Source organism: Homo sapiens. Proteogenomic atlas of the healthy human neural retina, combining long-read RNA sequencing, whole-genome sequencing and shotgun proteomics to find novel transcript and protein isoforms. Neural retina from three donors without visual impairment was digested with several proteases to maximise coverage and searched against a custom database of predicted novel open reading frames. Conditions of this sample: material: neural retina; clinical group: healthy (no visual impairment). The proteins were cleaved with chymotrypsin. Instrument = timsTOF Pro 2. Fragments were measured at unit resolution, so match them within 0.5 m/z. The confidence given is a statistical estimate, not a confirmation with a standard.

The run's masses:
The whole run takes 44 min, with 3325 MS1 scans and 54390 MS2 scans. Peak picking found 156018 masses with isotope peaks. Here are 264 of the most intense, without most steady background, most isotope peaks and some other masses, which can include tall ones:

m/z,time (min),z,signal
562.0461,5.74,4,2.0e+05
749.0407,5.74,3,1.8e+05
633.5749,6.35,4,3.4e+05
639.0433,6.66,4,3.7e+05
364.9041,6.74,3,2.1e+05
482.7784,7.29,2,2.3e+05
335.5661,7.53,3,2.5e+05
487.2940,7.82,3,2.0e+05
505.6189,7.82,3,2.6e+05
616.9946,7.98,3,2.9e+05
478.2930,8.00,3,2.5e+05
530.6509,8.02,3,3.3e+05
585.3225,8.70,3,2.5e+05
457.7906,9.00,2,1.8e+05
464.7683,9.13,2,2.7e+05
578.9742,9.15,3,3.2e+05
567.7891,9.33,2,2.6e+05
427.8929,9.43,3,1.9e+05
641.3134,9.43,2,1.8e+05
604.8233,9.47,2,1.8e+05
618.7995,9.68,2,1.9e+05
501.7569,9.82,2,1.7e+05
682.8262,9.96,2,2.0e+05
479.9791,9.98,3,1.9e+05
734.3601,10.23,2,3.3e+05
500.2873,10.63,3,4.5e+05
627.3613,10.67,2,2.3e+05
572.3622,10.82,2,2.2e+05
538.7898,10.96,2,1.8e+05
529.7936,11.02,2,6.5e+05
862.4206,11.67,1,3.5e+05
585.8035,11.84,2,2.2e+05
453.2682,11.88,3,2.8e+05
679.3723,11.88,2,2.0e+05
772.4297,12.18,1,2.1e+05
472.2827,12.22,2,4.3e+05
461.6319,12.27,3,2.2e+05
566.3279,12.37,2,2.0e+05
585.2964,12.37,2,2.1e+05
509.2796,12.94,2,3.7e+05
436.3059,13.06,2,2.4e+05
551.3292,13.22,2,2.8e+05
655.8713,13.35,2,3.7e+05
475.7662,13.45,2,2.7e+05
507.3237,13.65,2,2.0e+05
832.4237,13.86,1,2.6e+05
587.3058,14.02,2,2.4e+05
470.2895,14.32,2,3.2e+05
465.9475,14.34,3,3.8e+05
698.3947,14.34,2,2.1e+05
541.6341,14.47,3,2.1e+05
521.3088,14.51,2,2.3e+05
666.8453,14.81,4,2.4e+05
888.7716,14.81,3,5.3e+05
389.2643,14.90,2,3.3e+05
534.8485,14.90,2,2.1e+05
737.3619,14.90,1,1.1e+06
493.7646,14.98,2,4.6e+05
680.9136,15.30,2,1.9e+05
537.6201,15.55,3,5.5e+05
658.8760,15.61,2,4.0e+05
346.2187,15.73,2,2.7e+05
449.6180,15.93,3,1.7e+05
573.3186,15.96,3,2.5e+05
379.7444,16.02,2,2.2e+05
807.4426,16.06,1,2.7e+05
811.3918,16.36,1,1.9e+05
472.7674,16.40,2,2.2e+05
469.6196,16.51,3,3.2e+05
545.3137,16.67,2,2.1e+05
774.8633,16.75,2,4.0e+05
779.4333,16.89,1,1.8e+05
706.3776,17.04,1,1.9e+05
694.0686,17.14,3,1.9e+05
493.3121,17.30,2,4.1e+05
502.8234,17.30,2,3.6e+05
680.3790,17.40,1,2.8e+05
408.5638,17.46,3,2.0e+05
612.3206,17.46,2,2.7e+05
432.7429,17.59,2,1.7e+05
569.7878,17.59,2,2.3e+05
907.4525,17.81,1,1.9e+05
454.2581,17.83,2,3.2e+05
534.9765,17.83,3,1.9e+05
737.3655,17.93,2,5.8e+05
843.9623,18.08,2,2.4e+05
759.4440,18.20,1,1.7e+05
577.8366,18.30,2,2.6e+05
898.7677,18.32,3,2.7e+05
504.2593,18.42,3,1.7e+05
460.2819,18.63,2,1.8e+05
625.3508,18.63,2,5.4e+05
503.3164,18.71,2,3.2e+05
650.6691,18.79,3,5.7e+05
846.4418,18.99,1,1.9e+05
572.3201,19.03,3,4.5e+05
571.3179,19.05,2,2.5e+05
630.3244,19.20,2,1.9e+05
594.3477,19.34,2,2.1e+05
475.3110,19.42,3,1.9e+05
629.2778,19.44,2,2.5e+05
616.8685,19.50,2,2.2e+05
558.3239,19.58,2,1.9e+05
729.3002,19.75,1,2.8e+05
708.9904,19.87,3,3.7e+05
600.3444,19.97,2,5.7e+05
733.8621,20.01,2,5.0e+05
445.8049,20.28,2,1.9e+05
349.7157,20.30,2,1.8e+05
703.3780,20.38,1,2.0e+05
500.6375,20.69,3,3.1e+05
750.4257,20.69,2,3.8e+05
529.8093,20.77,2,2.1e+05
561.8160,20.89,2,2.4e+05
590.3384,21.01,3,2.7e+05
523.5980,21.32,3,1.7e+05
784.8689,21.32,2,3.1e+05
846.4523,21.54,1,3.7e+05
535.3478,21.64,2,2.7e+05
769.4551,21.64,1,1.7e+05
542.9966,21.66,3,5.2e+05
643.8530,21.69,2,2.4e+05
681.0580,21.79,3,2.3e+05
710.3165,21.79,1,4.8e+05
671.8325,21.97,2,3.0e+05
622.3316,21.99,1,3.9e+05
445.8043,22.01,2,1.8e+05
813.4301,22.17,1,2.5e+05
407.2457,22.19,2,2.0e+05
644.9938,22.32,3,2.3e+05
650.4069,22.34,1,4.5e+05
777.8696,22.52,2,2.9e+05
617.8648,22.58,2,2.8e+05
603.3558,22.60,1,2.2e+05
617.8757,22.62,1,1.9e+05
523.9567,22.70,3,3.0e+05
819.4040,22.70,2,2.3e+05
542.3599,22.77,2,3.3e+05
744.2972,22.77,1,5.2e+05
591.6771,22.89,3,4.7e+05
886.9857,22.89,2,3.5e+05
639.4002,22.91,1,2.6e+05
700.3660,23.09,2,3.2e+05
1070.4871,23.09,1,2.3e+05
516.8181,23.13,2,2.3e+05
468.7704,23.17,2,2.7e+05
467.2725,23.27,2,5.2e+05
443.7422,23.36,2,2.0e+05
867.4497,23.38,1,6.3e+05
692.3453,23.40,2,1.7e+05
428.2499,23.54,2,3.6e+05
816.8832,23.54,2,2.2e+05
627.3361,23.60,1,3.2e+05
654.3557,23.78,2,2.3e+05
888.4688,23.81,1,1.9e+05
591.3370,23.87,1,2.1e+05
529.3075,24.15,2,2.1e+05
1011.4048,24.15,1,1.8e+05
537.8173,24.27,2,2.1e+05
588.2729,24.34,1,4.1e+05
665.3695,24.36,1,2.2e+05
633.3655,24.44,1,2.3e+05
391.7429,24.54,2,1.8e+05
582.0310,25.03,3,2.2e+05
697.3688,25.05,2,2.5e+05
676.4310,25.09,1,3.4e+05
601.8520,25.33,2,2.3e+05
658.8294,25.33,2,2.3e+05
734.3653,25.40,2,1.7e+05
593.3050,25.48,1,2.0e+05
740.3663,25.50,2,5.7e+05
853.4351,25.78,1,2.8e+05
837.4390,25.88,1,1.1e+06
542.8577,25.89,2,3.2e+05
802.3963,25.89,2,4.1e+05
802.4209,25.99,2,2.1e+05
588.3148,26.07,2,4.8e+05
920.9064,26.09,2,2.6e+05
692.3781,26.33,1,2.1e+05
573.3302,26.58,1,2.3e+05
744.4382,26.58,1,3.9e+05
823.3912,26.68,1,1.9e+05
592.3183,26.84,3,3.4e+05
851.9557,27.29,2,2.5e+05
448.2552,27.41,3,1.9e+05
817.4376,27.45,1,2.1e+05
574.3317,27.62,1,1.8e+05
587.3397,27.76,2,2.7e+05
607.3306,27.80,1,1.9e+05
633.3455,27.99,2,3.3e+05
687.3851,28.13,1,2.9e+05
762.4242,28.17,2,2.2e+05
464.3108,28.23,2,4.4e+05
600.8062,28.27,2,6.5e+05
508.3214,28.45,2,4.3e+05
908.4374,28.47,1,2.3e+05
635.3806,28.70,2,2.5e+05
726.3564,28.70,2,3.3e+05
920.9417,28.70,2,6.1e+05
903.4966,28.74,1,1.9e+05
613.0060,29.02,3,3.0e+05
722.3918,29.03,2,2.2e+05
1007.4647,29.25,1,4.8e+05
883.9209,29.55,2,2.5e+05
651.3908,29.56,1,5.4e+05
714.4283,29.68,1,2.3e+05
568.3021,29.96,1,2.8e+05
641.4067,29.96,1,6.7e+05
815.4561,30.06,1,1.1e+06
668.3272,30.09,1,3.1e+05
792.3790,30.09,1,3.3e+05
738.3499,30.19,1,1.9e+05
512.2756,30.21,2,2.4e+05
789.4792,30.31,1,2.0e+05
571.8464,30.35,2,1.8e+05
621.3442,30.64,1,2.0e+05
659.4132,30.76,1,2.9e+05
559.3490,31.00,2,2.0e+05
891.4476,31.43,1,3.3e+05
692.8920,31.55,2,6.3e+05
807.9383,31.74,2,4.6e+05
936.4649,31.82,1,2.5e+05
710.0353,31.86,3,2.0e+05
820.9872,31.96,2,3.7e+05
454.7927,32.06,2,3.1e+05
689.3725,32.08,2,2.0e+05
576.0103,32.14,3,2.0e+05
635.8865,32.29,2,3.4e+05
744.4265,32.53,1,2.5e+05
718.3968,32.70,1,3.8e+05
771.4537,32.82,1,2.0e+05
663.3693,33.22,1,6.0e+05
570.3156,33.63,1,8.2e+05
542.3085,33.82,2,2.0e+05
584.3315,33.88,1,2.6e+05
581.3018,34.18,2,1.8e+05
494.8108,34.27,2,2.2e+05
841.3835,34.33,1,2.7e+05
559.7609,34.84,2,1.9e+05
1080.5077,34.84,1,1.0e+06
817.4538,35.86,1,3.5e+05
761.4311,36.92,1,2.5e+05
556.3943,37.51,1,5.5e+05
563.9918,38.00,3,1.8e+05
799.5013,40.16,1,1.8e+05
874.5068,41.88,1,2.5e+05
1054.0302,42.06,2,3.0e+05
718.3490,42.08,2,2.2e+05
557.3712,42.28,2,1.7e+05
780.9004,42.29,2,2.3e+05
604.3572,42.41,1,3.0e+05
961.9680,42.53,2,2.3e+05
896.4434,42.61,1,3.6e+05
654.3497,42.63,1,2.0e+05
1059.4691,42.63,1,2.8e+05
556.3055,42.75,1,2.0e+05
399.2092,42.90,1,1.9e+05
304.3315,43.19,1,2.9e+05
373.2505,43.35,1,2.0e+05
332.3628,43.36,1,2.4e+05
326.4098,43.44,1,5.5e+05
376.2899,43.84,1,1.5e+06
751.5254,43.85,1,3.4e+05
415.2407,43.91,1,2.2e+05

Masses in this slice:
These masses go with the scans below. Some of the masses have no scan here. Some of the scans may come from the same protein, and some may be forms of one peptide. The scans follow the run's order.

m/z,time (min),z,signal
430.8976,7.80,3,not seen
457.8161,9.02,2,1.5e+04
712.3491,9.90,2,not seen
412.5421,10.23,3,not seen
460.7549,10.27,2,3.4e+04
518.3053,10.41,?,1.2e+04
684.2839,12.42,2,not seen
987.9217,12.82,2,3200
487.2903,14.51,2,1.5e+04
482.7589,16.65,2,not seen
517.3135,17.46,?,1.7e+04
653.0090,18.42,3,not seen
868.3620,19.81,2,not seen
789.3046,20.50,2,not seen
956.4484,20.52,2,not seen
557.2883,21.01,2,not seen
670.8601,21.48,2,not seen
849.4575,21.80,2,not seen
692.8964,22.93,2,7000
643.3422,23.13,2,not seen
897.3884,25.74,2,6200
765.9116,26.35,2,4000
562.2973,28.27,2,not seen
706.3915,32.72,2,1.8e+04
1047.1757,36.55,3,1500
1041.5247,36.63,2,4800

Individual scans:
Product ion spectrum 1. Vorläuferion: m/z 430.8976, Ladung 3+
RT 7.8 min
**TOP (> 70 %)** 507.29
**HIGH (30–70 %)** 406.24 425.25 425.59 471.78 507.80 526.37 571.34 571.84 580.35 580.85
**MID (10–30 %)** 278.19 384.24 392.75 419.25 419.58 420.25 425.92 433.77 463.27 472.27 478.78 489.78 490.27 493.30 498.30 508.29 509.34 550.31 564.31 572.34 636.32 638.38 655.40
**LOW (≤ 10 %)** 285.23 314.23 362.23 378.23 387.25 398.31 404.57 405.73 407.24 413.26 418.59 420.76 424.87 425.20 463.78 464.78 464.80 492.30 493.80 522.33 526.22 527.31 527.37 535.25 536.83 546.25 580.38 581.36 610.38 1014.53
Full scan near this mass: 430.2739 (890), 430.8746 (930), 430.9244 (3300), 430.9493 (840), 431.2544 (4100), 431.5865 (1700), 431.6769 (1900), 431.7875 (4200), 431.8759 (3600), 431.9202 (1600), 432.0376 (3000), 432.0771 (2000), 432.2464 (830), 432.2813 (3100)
Possible sequences:
- KRLQEETGAKM (99%)
From: KH domain-containing, RNA-binding, signal transduction-associated protein 2 (KHDRBS2, Q5VWX1)
What each peak is:
278.19  y_2
285.23  b_2
392.75  b_6^2
398.31  b_3
406.24  y_4
407.24  y_4 M+1
425.25  precursor-H2O^3
471.78  b_8^2
490.27  y_5-NH3
507.29  y_5 or b_9^2
526.37  b_4
527.31  b_4 M+1
571.34  b_10^2
636.32  y_6
655.40  b_5

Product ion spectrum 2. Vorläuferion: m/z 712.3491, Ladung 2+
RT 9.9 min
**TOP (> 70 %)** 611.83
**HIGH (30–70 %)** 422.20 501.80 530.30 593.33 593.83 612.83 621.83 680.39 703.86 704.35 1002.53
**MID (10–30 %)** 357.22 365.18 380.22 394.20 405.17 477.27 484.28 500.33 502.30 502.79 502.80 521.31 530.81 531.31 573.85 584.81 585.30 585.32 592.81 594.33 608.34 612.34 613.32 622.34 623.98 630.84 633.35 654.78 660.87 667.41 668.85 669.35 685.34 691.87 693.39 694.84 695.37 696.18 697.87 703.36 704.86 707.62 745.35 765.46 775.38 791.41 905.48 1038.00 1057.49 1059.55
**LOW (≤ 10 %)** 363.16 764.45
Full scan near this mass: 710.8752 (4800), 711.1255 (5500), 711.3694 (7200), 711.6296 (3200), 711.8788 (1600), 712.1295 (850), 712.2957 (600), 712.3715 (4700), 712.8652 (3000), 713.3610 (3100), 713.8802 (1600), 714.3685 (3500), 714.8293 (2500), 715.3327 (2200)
Possible sequences:
- SNYGPPQGKQKGY (99%)
From: Interleukin enhancer-binding factor 3 (ILF3, Q12906)
What each peak is:
365.18  b_3
394.20  a_4
405.17  b_4-NH3
422.20  b_4
477.27  y_4-H2O
501.80  y_9^2
530.30  y_10^2
593.33  b_11^2
611.83  y_11^2
621.83  b_12^2
668.85  y_12^2
680.39  y_6
703.36  precursor-H2O^2
791.41  y_7-NH3
905.48  y_8
1002.53  y_9
1057.49  b_10
1059.55  y_10

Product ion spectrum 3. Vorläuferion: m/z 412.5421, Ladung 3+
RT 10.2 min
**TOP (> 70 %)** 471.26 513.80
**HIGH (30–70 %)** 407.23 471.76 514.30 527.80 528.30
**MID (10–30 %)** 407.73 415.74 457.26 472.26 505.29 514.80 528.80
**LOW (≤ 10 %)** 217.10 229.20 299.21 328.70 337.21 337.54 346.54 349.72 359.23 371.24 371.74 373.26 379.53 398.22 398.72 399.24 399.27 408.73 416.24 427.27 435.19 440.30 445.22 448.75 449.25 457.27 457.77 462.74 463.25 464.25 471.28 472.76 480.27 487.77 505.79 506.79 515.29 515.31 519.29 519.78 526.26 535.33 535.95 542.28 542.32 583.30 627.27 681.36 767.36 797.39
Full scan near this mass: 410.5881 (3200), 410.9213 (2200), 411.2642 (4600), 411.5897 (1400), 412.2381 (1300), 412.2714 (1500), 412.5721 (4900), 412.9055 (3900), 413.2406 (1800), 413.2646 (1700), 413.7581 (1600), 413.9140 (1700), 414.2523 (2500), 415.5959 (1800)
Possible sequences:
- RAAQDRDQIY (99%)
From: Transformer-2 protein homolog beta (TRA2B, P62995)
What each peak is:
349.72  b_6^2
407.23  b_7^2
427.27  b_4
471.26  b_8^2
527.80  b_9^2
542.28  b_5

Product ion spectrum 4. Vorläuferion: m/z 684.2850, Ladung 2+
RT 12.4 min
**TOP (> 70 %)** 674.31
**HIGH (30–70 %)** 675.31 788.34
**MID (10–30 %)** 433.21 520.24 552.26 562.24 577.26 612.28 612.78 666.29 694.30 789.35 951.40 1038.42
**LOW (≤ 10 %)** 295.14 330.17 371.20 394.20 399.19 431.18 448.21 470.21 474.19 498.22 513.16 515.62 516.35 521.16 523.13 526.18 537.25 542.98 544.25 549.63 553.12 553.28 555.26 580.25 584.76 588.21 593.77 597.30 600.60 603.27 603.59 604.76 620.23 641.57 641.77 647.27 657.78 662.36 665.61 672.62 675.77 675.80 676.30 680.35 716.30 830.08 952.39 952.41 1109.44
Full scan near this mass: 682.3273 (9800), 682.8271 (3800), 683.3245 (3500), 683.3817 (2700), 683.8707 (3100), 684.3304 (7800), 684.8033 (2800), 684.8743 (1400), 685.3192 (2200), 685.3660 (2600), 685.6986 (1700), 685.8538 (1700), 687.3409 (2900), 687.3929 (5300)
Possible sequences:
- GSGGASYNPGSHGGY (99%)
From: Interleukin enhancer-binding factor 3 (ILF3, Q12906)
What each peak is:
330.17  b_5
399.19  b_6-H2O
433.21  y_4
520.24  y_5
552.26  a_7
555.26  y_11^2
562.24  b_7-H2O
577.26  y_6
580.25  b_7
603.27  y_13-H2O^2
612.28  y_13^2
666.29  a_8
674.31  y_7
694.30  b_8
788.34  y_8
789.35  y_8 M+1
951.40  y_9
952.39  y_9 M+1
1038.42  y_10
1109.44  y_11

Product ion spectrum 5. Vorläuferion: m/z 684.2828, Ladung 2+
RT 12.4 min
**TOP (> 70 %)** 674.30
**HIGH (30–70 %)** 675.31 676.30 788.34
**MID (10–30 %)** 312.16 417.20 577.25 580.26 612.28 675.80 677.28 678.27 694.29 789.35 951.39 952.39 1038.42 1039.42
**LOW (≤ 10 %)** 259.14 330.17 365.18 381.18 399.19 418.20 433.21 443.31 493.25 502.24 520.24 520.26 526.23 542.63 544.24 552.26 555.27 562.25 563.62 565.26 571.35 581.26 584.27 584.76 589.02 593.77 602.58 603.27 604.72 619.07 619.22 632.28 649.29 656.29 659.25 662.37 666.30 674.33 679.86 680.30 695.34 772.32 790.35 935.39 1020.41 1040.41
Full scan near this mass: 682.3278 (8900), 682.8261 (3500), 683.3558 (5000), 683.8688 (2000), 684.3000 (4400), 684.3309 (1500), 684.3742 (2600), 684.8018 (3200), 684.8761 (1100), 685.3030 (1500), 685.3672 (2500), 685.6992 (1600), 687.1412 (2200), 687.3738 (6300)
Same precursor as scan 4 and at about the same time. The peaks in common include scan 4's y_5, y_6, y_7, y_8, y_9, y_10, y_11^2 and y_13^2.
Possible sequences:
- GSGGASYNPGSHGGY (99%)
From: Interleukin enhancer-binding factor 3 (ILF3, Q12906)
What each peak is:
259.14  b_4
312.16  b_5-H2O
330.17  b_5
399.19  b_6-H2O
417.20  b_6
418.20  b_6 M+1
433.21  y_4
502.24  y_5-H2O
520.26  y_5
552.26  a_7
555.27  y_11^2
562.25  b_7-H2O
577.25  y_6
580.26  b_7
612.28  y_13^2
656.29  y_7-H2O
666.30  a_8
674.30  y_7
694.29  b_8
695.34  b_8 M+1
788.34  y_8
789.35  y_8 M+1
935.39  b_11
951.39  y_9
1020.41  y_10-H2O
1038.42  y_10
1039.42  y_10 M+1

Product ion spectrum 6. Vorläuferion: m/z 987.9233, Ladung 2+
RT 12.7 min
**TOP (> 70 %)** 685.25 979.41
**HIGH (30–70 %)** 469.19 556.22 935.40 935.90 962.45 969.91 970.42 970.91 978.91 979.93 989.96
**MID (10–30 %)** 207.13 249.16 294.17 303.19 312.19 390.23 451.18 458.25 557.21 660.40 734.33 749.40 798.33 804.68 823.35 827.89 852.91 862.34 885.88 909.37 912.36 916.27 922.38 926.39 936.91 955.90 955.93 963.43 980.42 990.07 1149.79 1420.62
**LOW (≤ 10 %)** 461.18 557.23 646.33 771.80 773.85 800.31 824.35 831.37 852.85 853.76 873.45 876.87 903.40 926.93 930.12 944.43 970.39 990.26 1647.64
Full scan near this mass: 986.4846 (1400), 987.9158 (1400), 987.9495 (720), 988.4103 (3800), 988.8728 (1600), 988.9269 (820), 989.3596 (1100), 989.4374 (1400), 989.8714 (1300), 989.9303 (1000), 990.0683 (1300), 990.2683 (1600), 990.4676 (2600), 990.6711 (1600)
Possible sequences:
- ESIQKDSSSTNLESM[+15.9949]DTS (99%)
From: Cullin-associated NEDD8-dissociated protein 1 (CAND1, Q86VP6)
What each peak is:
207.13  y_2
312.19  b_3-H2O
451.18  y_4-H2O
458.25  b_4
469.19  y_4
556.22  y_5
557.21  y_5 M+1
685.25  y_6
798.33  y_7
823.35  y_15^2
912.36  y_8
935.40  b_17^2
944.43  b_9-H2O
962.45  b_9
963.43  b_9 M+1
979.41  precursor-H2O^2

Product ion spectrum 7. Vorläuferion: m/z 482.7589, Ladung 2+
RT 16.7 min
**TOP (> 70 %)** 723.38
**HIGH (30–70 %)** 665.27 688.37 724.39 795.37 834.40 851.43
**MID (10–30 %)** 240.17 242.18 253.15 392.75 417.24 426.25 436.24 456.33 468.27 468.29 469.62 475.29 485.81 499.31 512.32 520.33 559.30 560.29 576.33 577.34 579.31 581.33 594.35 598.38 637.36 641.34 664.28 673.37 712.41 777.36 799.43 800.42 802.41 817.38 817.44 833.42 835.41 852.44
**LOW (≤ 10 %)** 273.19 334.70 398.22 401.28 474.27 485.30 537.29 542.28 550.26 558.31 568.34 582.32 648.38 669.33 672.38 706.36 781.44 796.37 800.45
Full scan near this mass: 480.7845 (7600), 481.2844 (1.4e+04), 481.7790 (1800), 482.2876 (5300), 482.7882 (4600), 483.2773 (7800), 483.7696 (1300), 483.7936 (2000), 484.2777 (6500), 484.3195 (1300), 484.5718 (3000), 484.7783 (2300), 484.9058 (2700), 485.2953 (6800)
Possible sequences:
- LQEKVNSF (99%)
From: YLP motif-containing protein 1 (YLPM1, P49750)
What each peak is:
242.18  b_2
253.15  y_2
426.25  y_7^2
499.31  b_4
576.33  y_5-H2O
581.33  b_5-NH3
594.35  y_5
598.38  b_5
706.36  y_6-NH3
712.41  b_6
723.38  y_6
724.39  y_6 M+1
781.44  b_7-H2O
799.43  b_7
833.42  y_7-H2O
834.40  y_7-NH3
835.41  y_7-NH3 M+1
851.43  y_7
852.44  y_7 M+1

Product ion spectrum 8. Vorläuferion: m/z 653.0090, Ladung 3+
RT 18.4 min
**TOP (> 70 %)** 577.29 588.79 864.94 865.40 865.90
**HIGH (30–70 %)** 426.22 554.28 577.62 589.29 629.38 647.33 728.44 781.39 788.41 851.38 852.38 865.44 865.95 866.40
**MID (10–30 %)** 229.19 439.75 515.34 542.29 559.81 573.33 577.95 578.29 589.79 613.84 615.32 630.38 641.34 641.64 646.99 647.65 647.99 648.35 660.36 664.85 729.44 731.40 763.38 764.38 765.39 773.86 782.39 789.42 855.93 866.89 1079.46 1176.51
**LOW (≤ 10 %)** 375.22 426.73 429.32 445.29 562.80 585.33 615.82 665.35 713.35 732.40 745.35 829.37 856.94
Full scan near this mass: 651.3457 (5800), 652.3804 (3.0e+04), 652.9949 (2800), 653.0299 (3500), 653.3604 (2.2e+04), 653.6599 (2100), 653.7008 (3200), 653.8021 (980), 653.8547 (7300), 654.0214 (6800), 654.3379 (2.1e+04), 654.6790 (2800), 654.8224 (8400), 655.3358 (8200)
Possible sequences:
- HPPLQSAGPSEQVNSKAPL (99%)
From: YLP motif-containing protein 1 (YLPM1, P49750)
What each peak is:
229.19  y_2
445.29  b_4
515.34  y_5
542.29  b_11-H2O^2
573.33  b_5
577.29  b_17^3
585.33  y_11^2
613.84  y_12^2
615.32  b_12^2
629.38  y_6
630.38  y_6 M+1
647.33  precursor-H2O^3
660.36  b_6
664.85  b_13^2
728.44  y_7
729.44  y_7 M+1
731.40  b_7
732.40  b_7 M+1
788.41  b_8
789.42  b_8 M+1
829.37  b_16^2
855.93  b_17-H2O^2
865.40  b_17^2

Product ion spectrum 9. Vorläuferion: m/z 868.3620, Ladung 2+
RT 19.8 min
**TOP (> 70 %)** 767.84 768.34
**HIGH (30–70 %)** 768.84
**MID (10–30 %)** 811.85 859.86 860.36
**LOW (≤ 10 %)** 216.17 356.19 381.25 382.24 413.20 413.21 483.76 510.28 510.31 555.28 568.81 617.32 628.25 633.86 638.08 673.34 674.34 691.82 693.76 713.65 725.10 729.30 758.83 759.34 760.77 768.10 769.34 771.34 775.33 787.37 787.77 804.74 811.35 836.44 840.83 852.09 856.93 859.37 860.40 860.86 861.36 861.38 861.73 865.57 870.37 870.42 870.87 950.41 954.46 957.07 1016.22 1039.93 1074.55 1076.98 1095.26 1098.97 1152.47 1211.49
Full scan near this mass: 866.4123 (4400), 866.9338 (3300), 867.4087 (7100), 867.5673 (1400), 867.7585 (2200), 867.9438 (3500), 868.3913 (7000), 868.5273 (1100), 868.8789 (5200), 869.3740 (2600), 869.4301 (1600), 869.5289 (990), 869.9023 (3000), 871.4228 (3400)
Possible sequences:
- NSPGGGGGSDYNYESKF (99%)
From: Interleukin enhancer-binding factor 3 (ILF3, Q12906)
What each peak is:
356.19  b_4
381.25  y_3
413.21  b_5
673.34  y_5
767.84  y_15^2
787.37  y_6
811.35  y_16^2
859.37  precursor-H2O^2
950.41  y_7

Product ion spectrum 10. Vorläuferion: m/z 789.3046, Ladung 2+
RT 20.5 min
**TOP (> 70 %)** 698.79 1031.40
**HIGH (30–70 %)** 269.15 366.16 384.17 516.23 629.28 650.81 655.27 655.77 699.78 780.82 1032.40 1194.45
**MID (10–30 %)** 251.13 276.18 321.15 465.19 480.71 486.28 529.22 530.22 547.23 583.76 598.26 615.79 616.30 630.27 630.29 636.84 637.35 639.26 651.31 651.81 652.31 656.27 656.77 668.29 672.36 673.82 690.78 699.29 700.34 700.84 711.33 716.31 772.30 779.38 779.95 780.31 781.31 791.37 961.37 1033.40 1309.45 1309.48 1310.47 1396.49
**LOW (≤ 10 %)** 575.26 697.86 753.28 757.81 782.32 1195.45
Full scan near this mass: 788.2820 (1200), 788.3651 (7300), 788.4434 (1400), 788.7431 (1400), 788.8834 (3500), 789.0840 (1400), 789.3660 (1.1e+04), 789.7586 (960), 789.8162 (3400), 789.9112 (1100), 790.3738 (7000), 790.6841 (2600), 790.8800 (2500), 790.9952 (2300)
Possible sequences:
- DYGHGVSEDAYDSY (99%)
From: KH domain-containing, RNA-binding, signal transduction-associated protein 2 (KHDRBS2, Q5VWX1)
What each peak is:
251.13  a_2 or y_2-H2O
269.15  y_2
366.16  y_3-H2O
384.17  y_3
480.71  b_9^2
516.23  b_10^2
529.22  y_4-H2O
530.22  b_5
547.23  y_4
629.28  b_6
630.27  b_6 M+1
655.27  b_12^2
698.79  b_13^2
716.31  b_7
780.31  precursor-H2O^2
1031.40  b_10
1032.40  b_10 M+1
1194.45  b_11
1195.45  b_11 M+1
1309.48  b_12
1310.47  b_12 M+1
1396.49  b_13

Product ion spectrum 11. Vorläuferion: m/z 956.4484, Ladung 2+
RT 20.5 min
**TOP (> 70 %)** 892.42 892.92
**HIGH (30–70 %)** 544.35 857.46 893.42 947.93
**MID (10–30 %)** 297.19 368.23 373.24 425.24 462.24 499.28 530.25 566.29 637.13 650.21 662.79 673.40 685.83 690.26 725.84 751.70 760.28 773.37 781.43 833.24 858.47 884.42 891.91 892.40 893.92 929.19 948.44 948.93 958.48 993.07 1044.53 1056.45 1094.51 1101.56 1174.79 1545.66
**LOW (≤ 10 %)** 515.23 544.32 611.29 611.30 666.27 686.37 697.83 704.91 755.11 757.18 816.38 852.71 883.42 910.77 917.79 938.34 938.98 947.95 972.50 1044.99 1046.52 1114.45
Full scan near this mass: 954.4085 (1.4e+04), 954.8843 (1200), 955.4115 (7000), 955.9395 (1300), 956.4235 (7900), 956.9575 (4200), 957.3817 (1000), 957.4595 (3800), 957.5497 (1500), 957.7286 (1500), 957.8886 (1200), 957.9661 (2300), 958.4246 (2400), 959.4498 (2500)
Possible sequences:
- GAPAAGGEEEWGQQQRQL (85%)
From: Protein HEXIM1 (HEXIM1, O94992)
What each peak is:
297.19  b_4
368.23  b_5
425.24  b_6
544.35  y_4
611.30  b_8
857.46  y_7
858.47  y_7 M+1
892.92  y_16^2
947.93  precursor-H2O^2
1094.51  b_12-H2O

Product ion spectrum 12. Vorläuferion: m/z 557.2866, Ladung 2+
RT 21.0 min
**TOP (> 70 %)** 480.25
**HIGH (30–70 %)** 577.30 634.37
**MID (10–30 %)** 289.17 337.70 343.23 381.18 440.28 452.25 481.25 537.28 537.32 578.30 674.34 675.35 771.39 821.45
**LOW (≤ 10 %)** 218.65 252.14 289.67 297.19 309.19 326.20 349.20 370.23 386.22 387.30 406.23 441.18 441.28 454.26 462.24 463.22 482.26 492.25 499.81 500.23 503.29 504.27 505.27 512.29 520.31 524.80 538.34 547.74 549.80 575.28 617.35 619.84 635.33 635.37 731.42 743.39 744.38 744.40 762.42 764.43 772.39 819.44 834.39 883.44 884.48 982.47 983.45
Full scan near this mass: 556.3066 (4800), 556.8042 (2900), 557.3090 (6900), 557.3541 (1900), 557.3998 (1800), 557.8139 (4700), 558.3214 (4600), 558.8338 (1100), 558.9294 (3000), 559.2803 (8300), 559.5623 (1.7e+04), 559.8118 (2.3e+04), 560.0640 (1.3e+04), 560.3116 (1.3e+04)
Possible sequences:
- HNEVPPPPNL (99%)
From: Interleukin enhancer-binding factor 3 (ILF3, Q12906)
What each peak is:
252.14  b_2
289.17  b_5^2
326.20  y_3-NH3
337.70  b_6^2
343.23  y_3
381.18  b_3
440.28  y_4
441.18  y_4 M+1
452.25  a_4
462.24  b_4-H2O
463.22  b_4-NH3
480.25  b_4
481.25  b_4 M+1
520.31  y_5-NH3
537.32  y_5
538.34  y_5 M+1
577.30  b_5
617.35  y_6-NH3
634.37  y_6
635.33  y_6 M+1
674.34  b_6
675.35  b_6 M+1
743.39  a_7
771.39  b_7
772.39  b_7 M+1
982.47  b_9

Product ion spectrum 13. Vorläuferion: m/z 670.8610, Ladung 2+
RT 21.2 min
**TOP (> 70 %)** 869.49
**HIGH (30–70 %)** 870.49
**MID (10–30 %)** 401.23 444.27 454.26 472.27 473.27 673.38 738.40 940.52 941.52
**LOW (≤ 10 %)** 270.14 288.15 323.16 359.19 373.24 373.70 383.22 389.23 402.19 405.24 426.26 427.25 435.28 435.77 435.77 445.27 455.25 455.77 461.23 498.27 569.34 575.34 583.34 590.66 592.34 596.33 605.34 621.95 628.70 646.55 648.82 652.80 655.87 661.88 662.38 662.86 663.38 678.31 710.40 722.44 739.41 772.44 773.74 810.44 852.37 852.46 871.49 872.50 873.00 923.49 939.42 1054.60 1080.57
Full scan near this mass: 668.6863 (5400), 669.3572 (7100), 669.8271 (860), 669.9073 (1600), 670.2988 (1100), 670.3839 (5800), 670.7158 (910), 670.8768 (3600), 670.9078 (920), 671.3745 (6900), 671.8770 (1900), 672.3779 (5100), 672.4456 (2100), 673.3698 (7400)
Possible sequences:
- GTELAPVRQQEL (99%)
From: Pre-B-cell leukemia transcription factor-interacting protein 1 (PBXIP1, Q96AQ6)
What each peak is:
270.14  b_3-H2O
288.15  b_3
373.24  a_4
383.22  b_4-H2O
389.23  y_3
401.23  b_4
435.28  y_7^2
444.27  a_5
454.26  b_5-H2O
472.27  b_5
569.34  b_6
673.38  y_5
772.44  y_6
852.46  y_7-NH3
869.49  y_7
870.49  y_7 M+1
923.49  y_8-NH3
940.52  y_8
941.52  y_8 M+1
1080.57  b_10

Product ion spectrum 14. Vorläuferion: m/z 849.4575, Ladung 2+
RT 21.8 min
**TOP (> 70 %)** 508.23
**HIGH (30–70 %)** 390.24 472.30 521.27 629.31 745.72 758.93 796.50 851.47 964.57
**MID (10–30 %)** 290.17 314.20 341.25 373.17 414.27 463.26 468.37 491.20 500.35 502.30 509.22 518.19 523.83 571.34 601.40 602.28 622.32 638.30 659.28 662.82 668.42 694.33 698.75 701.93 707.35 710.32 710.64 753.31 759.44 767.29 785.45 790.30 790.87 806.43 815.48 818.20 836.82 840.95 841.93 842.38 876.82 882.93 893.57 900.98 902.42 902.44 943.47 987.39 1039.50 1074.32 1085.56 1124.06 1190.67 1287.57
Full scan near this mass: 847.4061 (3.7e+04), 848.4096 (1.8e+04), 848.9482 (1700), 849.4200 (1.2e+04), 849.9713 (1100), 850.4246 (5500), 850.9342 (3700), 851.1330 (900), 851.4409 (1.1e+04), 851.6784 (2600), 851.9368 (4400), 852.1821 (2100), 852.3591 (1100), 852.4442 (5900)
Possible sequences:
- KTLEPVKPPTVPNDY (99%)
From: Abl interactor 1 (ABI1, Q8IZP0)
What each peak is:
472.30  b_4
491.20  y_4-NH3
508.23  y_4
509.22  y_4 M+1
668.42  b_6
758.93  b_14^2
785.45  y_14^2
796.50  b_7
893.57  b_8
902.42  y_8
1190.67  b_11

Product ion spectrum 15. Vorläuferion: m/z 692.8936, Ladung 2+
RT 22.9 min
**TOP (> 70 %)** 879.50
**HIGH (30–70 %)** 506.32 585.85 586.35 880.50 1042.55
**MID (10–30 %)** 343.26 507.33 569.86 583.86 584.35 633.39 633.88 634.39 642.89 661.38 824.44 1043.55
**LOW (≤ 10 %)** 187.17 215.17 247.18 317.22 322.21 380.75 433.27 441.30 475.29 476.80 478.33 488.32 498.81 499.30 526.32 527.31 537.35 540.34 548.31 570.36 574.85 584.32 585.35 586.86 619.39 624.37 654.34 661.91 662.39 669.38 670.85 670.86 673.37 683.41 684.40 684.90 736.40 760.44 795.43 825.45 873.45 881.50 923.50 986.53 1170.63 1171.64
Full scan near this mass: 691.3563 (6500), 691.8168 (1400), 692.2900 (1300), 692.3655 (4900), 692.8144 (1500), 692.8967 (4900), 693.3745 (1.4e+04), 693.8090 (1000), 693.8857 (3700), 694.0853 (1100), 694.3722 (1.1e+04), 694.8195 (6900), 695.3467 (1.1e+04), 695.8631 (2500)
Possible sequences:
- TLKYPIEHGIIT (99%)
From: Actin, alpha skeletal muscle (ACTA1, P68133) (or a close relative)
What each peak is:
187.17  a_2
343.26  b_3
478.33  a_4
488.32  b_4-H2O
506.32  b_4
507.33  b_4 M+1
540.34  y_5
585.85  y_10^2
633.39  b_11^2 or y_11-H2O^2
669.38  y_6
879.50  y_8
880.50  y_8 M+1
1042.55  y_9
1043.55  y_9 M+1
1170.63  y_10

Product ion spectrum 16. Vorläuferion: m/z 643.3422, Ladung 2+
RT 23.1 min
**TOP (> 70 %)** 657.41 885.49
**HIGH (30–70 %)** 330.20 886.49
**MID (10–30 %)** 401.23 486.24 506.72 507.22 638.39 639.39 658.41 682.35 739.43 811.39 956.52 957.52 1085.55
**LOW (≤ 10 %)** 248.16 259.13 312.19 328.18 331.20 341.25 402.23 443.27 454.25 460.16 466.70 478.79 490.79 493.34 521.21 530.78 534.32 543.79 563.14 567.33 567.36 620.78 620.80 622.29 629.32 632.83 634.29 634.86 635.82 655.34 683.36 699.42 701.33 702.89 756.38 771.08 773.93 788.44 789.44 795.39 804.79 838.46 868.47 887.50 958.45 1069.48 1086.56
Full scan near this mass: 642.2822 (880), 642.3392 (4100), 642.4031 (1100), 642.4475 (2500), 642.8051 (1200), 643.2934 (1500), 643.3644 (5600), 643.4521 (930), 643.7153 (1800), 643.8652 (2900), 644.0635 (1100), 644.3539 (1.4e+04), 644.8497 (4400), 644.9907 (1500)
Possible sequences:
- TVEAPMPKLATQ (99%)
From: Heat shock protein beta-1 (HSPB1, P04792)
What each peak is:
248.16  y_2
312.19  b_3-H2O
330.20  b_3
401.23  b_4
402.23  b_4 M+1
443.27  y_8^2
478.79  y_9^2
629.32  b_6
639.39  y_6-H2O
657.41  y_6
658.41  y_6 M+1
788.44  y_7
789.44  y_7 M+1
868.47  y_8-NH3
885.49  y_8
886.49  y_8 M+1
956.52  y_9
957.52  y_9 M+1
1085.55  y_10
1086.56  y_10 M+1

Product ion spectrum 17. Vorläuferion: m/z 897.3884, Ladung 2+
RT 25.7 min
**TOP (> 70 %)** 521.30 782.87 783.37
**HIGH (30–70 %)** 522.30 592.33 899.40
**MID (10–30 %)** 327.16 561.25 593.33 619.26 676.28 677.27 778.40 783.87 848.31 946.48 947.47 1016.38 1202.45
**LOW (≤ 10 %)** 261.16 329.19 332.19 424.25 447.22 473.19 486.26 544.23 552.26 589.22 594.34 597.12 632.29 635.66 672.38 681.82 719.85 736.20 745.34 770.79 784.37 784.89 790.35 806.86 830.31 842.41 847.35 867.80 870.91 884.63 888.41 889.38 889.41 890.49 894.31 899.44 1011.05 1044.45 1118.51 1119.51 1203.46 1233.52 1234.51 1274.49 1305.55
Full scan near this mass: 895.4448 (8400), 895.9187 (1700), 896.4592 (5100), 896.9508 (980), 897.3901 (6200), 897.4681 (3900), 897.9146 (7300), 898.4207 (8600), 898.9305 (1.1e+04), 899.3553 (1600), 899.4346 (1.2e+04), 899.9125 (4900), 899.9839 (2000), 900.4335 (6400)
Possible sequences:
- NDPYADGDPAWAPKNY (99%)
From: Abl interactor 1 (ABI1, Q8IZP0)
What each peak is:
327.16  b_3
424.25  y_3
473.19  b_4-NH3
521.30  y_4
522.30  y_4 M+1
544.23  b_5-NH3
561.25  b_5
592.33  y_5
593.33  y_5 M+1
676.28  b_6
778.40  y_6
782.87  y_14^2
830.31  b_8-H2O
848.31  b_8
888.41  precursor-H2O^2
946.48  y_8
947.47  y_8 M+1
1016.38  b_10
1044.45  y_9-NH3
1118.51  y_10
1202.45  b_11
1203.46  b_11 M+1
1233.52  y_11
1234.51  y_11 M+1

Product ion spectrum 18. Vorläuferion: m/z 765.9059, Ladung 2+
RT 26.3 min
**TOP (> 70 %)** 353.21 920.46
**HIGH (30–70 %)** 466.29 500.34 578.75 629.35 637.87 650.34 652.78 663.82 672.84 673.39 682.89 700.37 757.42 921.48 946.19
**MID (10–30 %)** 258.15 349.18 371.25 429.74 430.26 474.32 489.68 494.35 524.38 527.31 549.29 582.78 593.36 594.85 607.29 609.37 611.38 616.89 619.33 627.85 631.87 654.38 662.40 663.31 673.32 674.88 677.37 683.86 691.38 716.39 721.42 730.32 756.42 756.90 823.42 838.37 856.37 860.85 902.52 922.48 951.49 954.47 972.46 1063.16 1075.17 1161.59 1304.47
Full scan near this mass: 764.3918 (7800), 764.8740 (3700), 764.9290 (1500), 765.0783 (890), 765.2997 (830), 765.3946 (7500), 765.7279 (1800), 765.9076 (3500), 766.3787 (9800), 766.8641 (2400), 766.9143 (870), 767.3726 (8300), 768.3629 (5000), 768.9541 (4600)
Possible sequences:
- QQIIQPPPHIQTM (99%)
From: YLP motif-containing protein 1 (YLPM1, P49750)
What each peak is:
353.21  b_3-NH3
466.29  b_4-NH3
474.32  y_4-H2O
593.36  b_5-H2O
611.38  b_5
629.35  y_5
637.87  y_11^2
691.38  b_6-NH3 or b_12^2
756.90  precursor-H2O^2
823.42  y_7
902.52  b_8
920.46  y_8
921.48  y_8 M+1
1161.59  y_10

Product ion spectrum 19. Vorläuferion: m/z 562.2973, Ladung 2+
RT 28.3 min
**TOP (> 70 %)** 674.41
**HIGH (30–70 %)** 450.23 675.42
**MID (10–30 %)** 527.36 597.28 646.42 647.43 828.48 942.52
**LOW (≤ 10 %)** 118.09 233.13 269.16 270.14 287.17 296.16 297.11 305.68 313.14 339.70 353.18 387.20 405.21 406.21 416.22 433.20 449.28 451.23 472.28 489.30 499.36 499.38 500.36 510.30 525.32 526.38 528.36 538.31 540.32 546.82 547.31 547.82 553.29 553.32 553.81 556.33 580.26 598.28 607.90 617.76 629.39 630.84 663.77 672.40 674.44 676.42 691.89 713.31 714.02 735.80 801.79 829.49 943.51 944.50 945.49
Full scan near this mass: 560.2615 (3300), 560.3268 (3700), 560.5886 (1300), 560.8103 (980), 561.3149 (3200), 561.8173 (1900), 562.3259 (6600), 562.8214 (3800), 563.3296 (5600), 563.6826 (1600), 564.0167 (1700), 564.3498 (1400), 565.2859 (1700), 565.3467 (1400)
Possible sequences:
- RVTGLFPGNY (99%)
From: Abl interactor 1 (ABI1, Q8IZP0)
What each peak is:
296.16  y_2
433.20  y_4-NH3
450.23  y_4
451.23  y_4 M+1
499.36  a_5
527.36  b_5
528.36  b_5 M+1
553.32  precursor-H2O^2
597.28  y_5
598.28  y_5 M+1
646.42  a_6
674.41  b_6
828.48  b_8
829.49  b_8 M+1
942.52  b_9
943.51  b_9 M+1

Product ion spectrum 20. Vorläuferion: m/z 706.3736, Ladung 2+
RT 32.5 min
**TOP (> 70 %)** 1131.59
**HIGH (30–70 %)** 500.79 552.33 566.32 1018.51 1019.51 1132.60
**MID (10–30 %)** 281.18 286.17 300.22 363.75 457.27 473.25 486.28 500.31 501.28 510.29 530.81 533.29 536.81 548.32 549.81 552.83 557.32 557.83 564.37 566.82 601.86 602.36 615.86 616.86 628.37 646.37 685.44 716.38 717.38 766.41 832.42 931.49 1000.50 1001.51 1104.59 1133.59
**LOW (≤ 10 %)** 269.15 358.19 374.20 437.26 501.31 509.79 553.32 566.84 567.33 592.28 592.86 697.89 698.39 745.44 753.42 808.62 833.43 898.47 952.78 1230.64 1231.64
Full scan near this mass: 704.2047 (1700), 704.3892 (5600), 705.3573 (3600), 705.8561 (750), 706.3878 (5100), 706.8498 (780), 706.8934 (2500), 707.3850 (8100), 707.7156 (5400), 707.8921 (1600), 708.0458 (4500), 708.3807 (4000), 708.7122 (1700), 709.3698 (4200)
Possible sequences:
- SKYGPIADVSIVY (99%)
From: Transformer-2 protein homolog beta (TRA2B, P62995)
What each peak is:
281.18  y_2
533.29  b_5
566.32  b_11^2
628.37  b_6-H2O
646.37  b_6
717.38  b_7
766.41  y_7
832.42  b_8
833.43  b_8 M+1
931.49  b_9
1000.50  b_10-H2O
1018.51  b_10
1019.51  b_10 M+1
1131.59  b_11
1132.60  b_11 M+1
1230.64  b_12
1231.64  b_12 M+1

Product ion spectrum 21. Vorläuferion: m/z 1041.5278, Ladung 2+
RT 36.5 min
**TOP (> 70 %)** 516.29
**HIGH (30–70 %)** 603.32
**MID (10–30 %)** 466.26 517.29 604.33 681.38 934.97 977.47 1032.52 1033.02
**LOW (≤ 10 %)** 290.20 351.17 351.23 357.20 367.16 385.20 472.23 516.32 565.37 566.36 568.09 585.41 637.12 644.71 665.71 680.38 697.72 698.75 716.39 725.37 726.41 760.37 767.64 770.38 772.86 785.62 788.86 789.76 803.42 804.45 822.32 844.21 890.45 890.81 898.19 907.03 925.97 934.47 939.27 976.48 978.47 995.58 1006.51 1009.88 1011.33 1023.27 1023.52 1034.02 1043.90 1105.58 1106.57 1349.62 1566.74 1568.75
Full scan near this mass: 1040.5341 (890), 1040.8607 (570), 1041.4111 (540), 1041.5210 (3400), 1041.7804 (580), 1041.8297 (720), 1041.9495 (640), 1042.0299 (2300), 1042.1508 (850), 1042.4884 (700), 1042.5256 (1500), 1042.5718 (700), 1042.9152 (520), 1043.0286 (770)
Possible sequences:
- TLPPGVDPTQVSSSLSPEGTL (99%)
From: Heat shock protein beta-1 (HSPB1, P04792)
What each peak is:
290.20  y_3
466.26  b_5
516.29  y_5
565.37  b_6
603.32  y_6
604.33  y_6 M+1
680.38  b_7
716.39  y_7
803.42  y_8
890.45  y_9
977.47  y_10
978.47  y_10 M+1
1006.51  b_10
1032.52  precursor-H2O^2
1105.58  b_11
1349.62  b_14-NH3
1566.74  b_16

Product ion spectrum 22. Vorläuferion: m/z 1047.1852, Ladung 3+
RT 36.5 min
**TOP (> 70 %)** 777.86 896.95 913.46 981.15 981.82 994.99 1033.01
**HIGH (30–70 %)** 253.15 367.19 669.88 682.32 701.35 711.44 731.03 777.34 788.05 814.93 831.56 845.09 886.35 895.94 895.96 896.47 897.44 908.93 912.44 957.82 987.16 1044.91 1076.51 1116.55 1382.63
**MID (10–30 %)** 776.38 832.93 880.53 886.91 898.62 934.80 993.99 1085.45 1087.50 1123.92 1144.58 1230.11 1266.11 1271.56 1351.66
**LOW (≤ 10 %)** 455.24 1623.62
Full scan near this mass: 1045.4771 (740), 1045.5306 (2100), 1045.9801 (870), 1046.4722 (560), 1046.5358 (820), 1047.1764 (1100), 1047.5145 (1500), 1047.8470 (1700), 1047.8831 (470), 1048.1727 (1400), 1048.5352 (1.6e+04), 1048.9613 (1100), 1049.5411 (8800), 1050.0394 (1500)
Possible sequences: no confident match

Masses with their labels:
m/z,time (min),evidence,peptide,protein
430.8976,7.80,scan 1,KRLQEETGAKM,KHDRBS2
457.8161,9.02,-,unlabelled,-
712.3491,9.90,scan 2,SNYGPPQGKQKGY,ILF3
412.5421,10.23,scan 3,RAAQDRDQIY,TRA2B
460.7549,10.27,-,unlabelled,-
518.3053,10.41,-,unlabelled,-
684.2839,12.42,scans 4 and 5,GSGGASYNPGSHGGY,ILF3
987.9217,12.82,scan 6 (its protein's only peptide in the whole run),ESIQKDSSSTNLESM[+15.9949]DTS,CAND1 (rests on one peptide)
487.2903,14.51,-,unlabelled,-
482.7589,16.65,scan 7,LQEKVNSF,YLPM1
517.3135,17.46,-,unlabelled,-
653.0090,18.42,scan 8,HPPLQSAGPSEQVNSKAPL,YLPM1
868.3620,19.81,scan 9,NSPGGGGGSDYNYESKF,ILF3
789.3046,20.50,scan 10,DYGHGVSEDAYDSY,KHDRBS2
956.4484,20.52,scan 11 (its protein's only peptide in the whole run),GAPAAGGEEEWGQQQRQL,HEXIM1 (rests on one peptide)
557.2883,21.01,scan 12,HNEVPPPPNL,ILF3
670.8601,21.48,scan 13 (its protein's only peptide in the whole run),GTELAPVRQQEL,PBXIP1 (rests on one peptide)
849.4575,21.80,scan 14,KTLEPVKPPTVPNDY,ABI1
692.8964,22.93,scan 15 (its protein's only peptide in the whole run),TLKYPIEHGIIT,ACTA1 (or a close relative) (rests on one peptide)
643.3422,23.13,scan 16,TVEAPMPKLATQ,HSPB1
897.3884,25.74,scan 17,NDPYADGDPAWAPKNY,ABI1
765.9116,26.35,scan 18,QQIIQPPPHIQTM,YLPM1
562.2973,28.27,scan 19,RVTGLFPGNY,ABI1
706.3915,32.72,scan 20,SKYGPIADVSIVY,TRA2B
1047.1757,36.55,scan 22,unlabelled,-
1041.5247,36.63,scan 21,TLPPGVDPTQVSSSLSPEGTL,HSPB1

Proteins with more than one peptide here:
- Scans 1 and 10: 2 peptides of KH domain-containing, RNA-binding, signal transduction-associated protein 2 (KHDRBS2, Q5VWX1). These scans cover residues 89-99 and 304-317 of its 349 residues.
- Scans 2, 4, 5, 9 and 12: 4 peptides of Interleukin enhancer-binding factor 3 (ILF3, Q12906). These scans cover residues 630-639, 765-777, 791-807 and 822-836 of its 894 residues.
- Scans 3 and 20: 2 peptides of Transformer-2 protein homolog beta (TRA2B, P62995). These scans cover residues 139-151 and 251-260 of its 288 residues.
- Scans 7, 8 and 18: 3 peptides of YLP motif-containing protein 1 (YLPM1, P49750). These scans cover residues 420-432, 496-503 and 686-704 of its 2146 residues.
- Scans 14, 17 and 19: 3 peptides of Abl interactor 1 (ABI1, Q8IZP0). These scans cover residues 199-213, 432-447 and 490-499 of its 508 residues.
- Scans 16 and 21: 2 peptides of Heat shock protein beta-1 (HSPB1, P04792). These scans cover residues 143-175 of its 205 residues.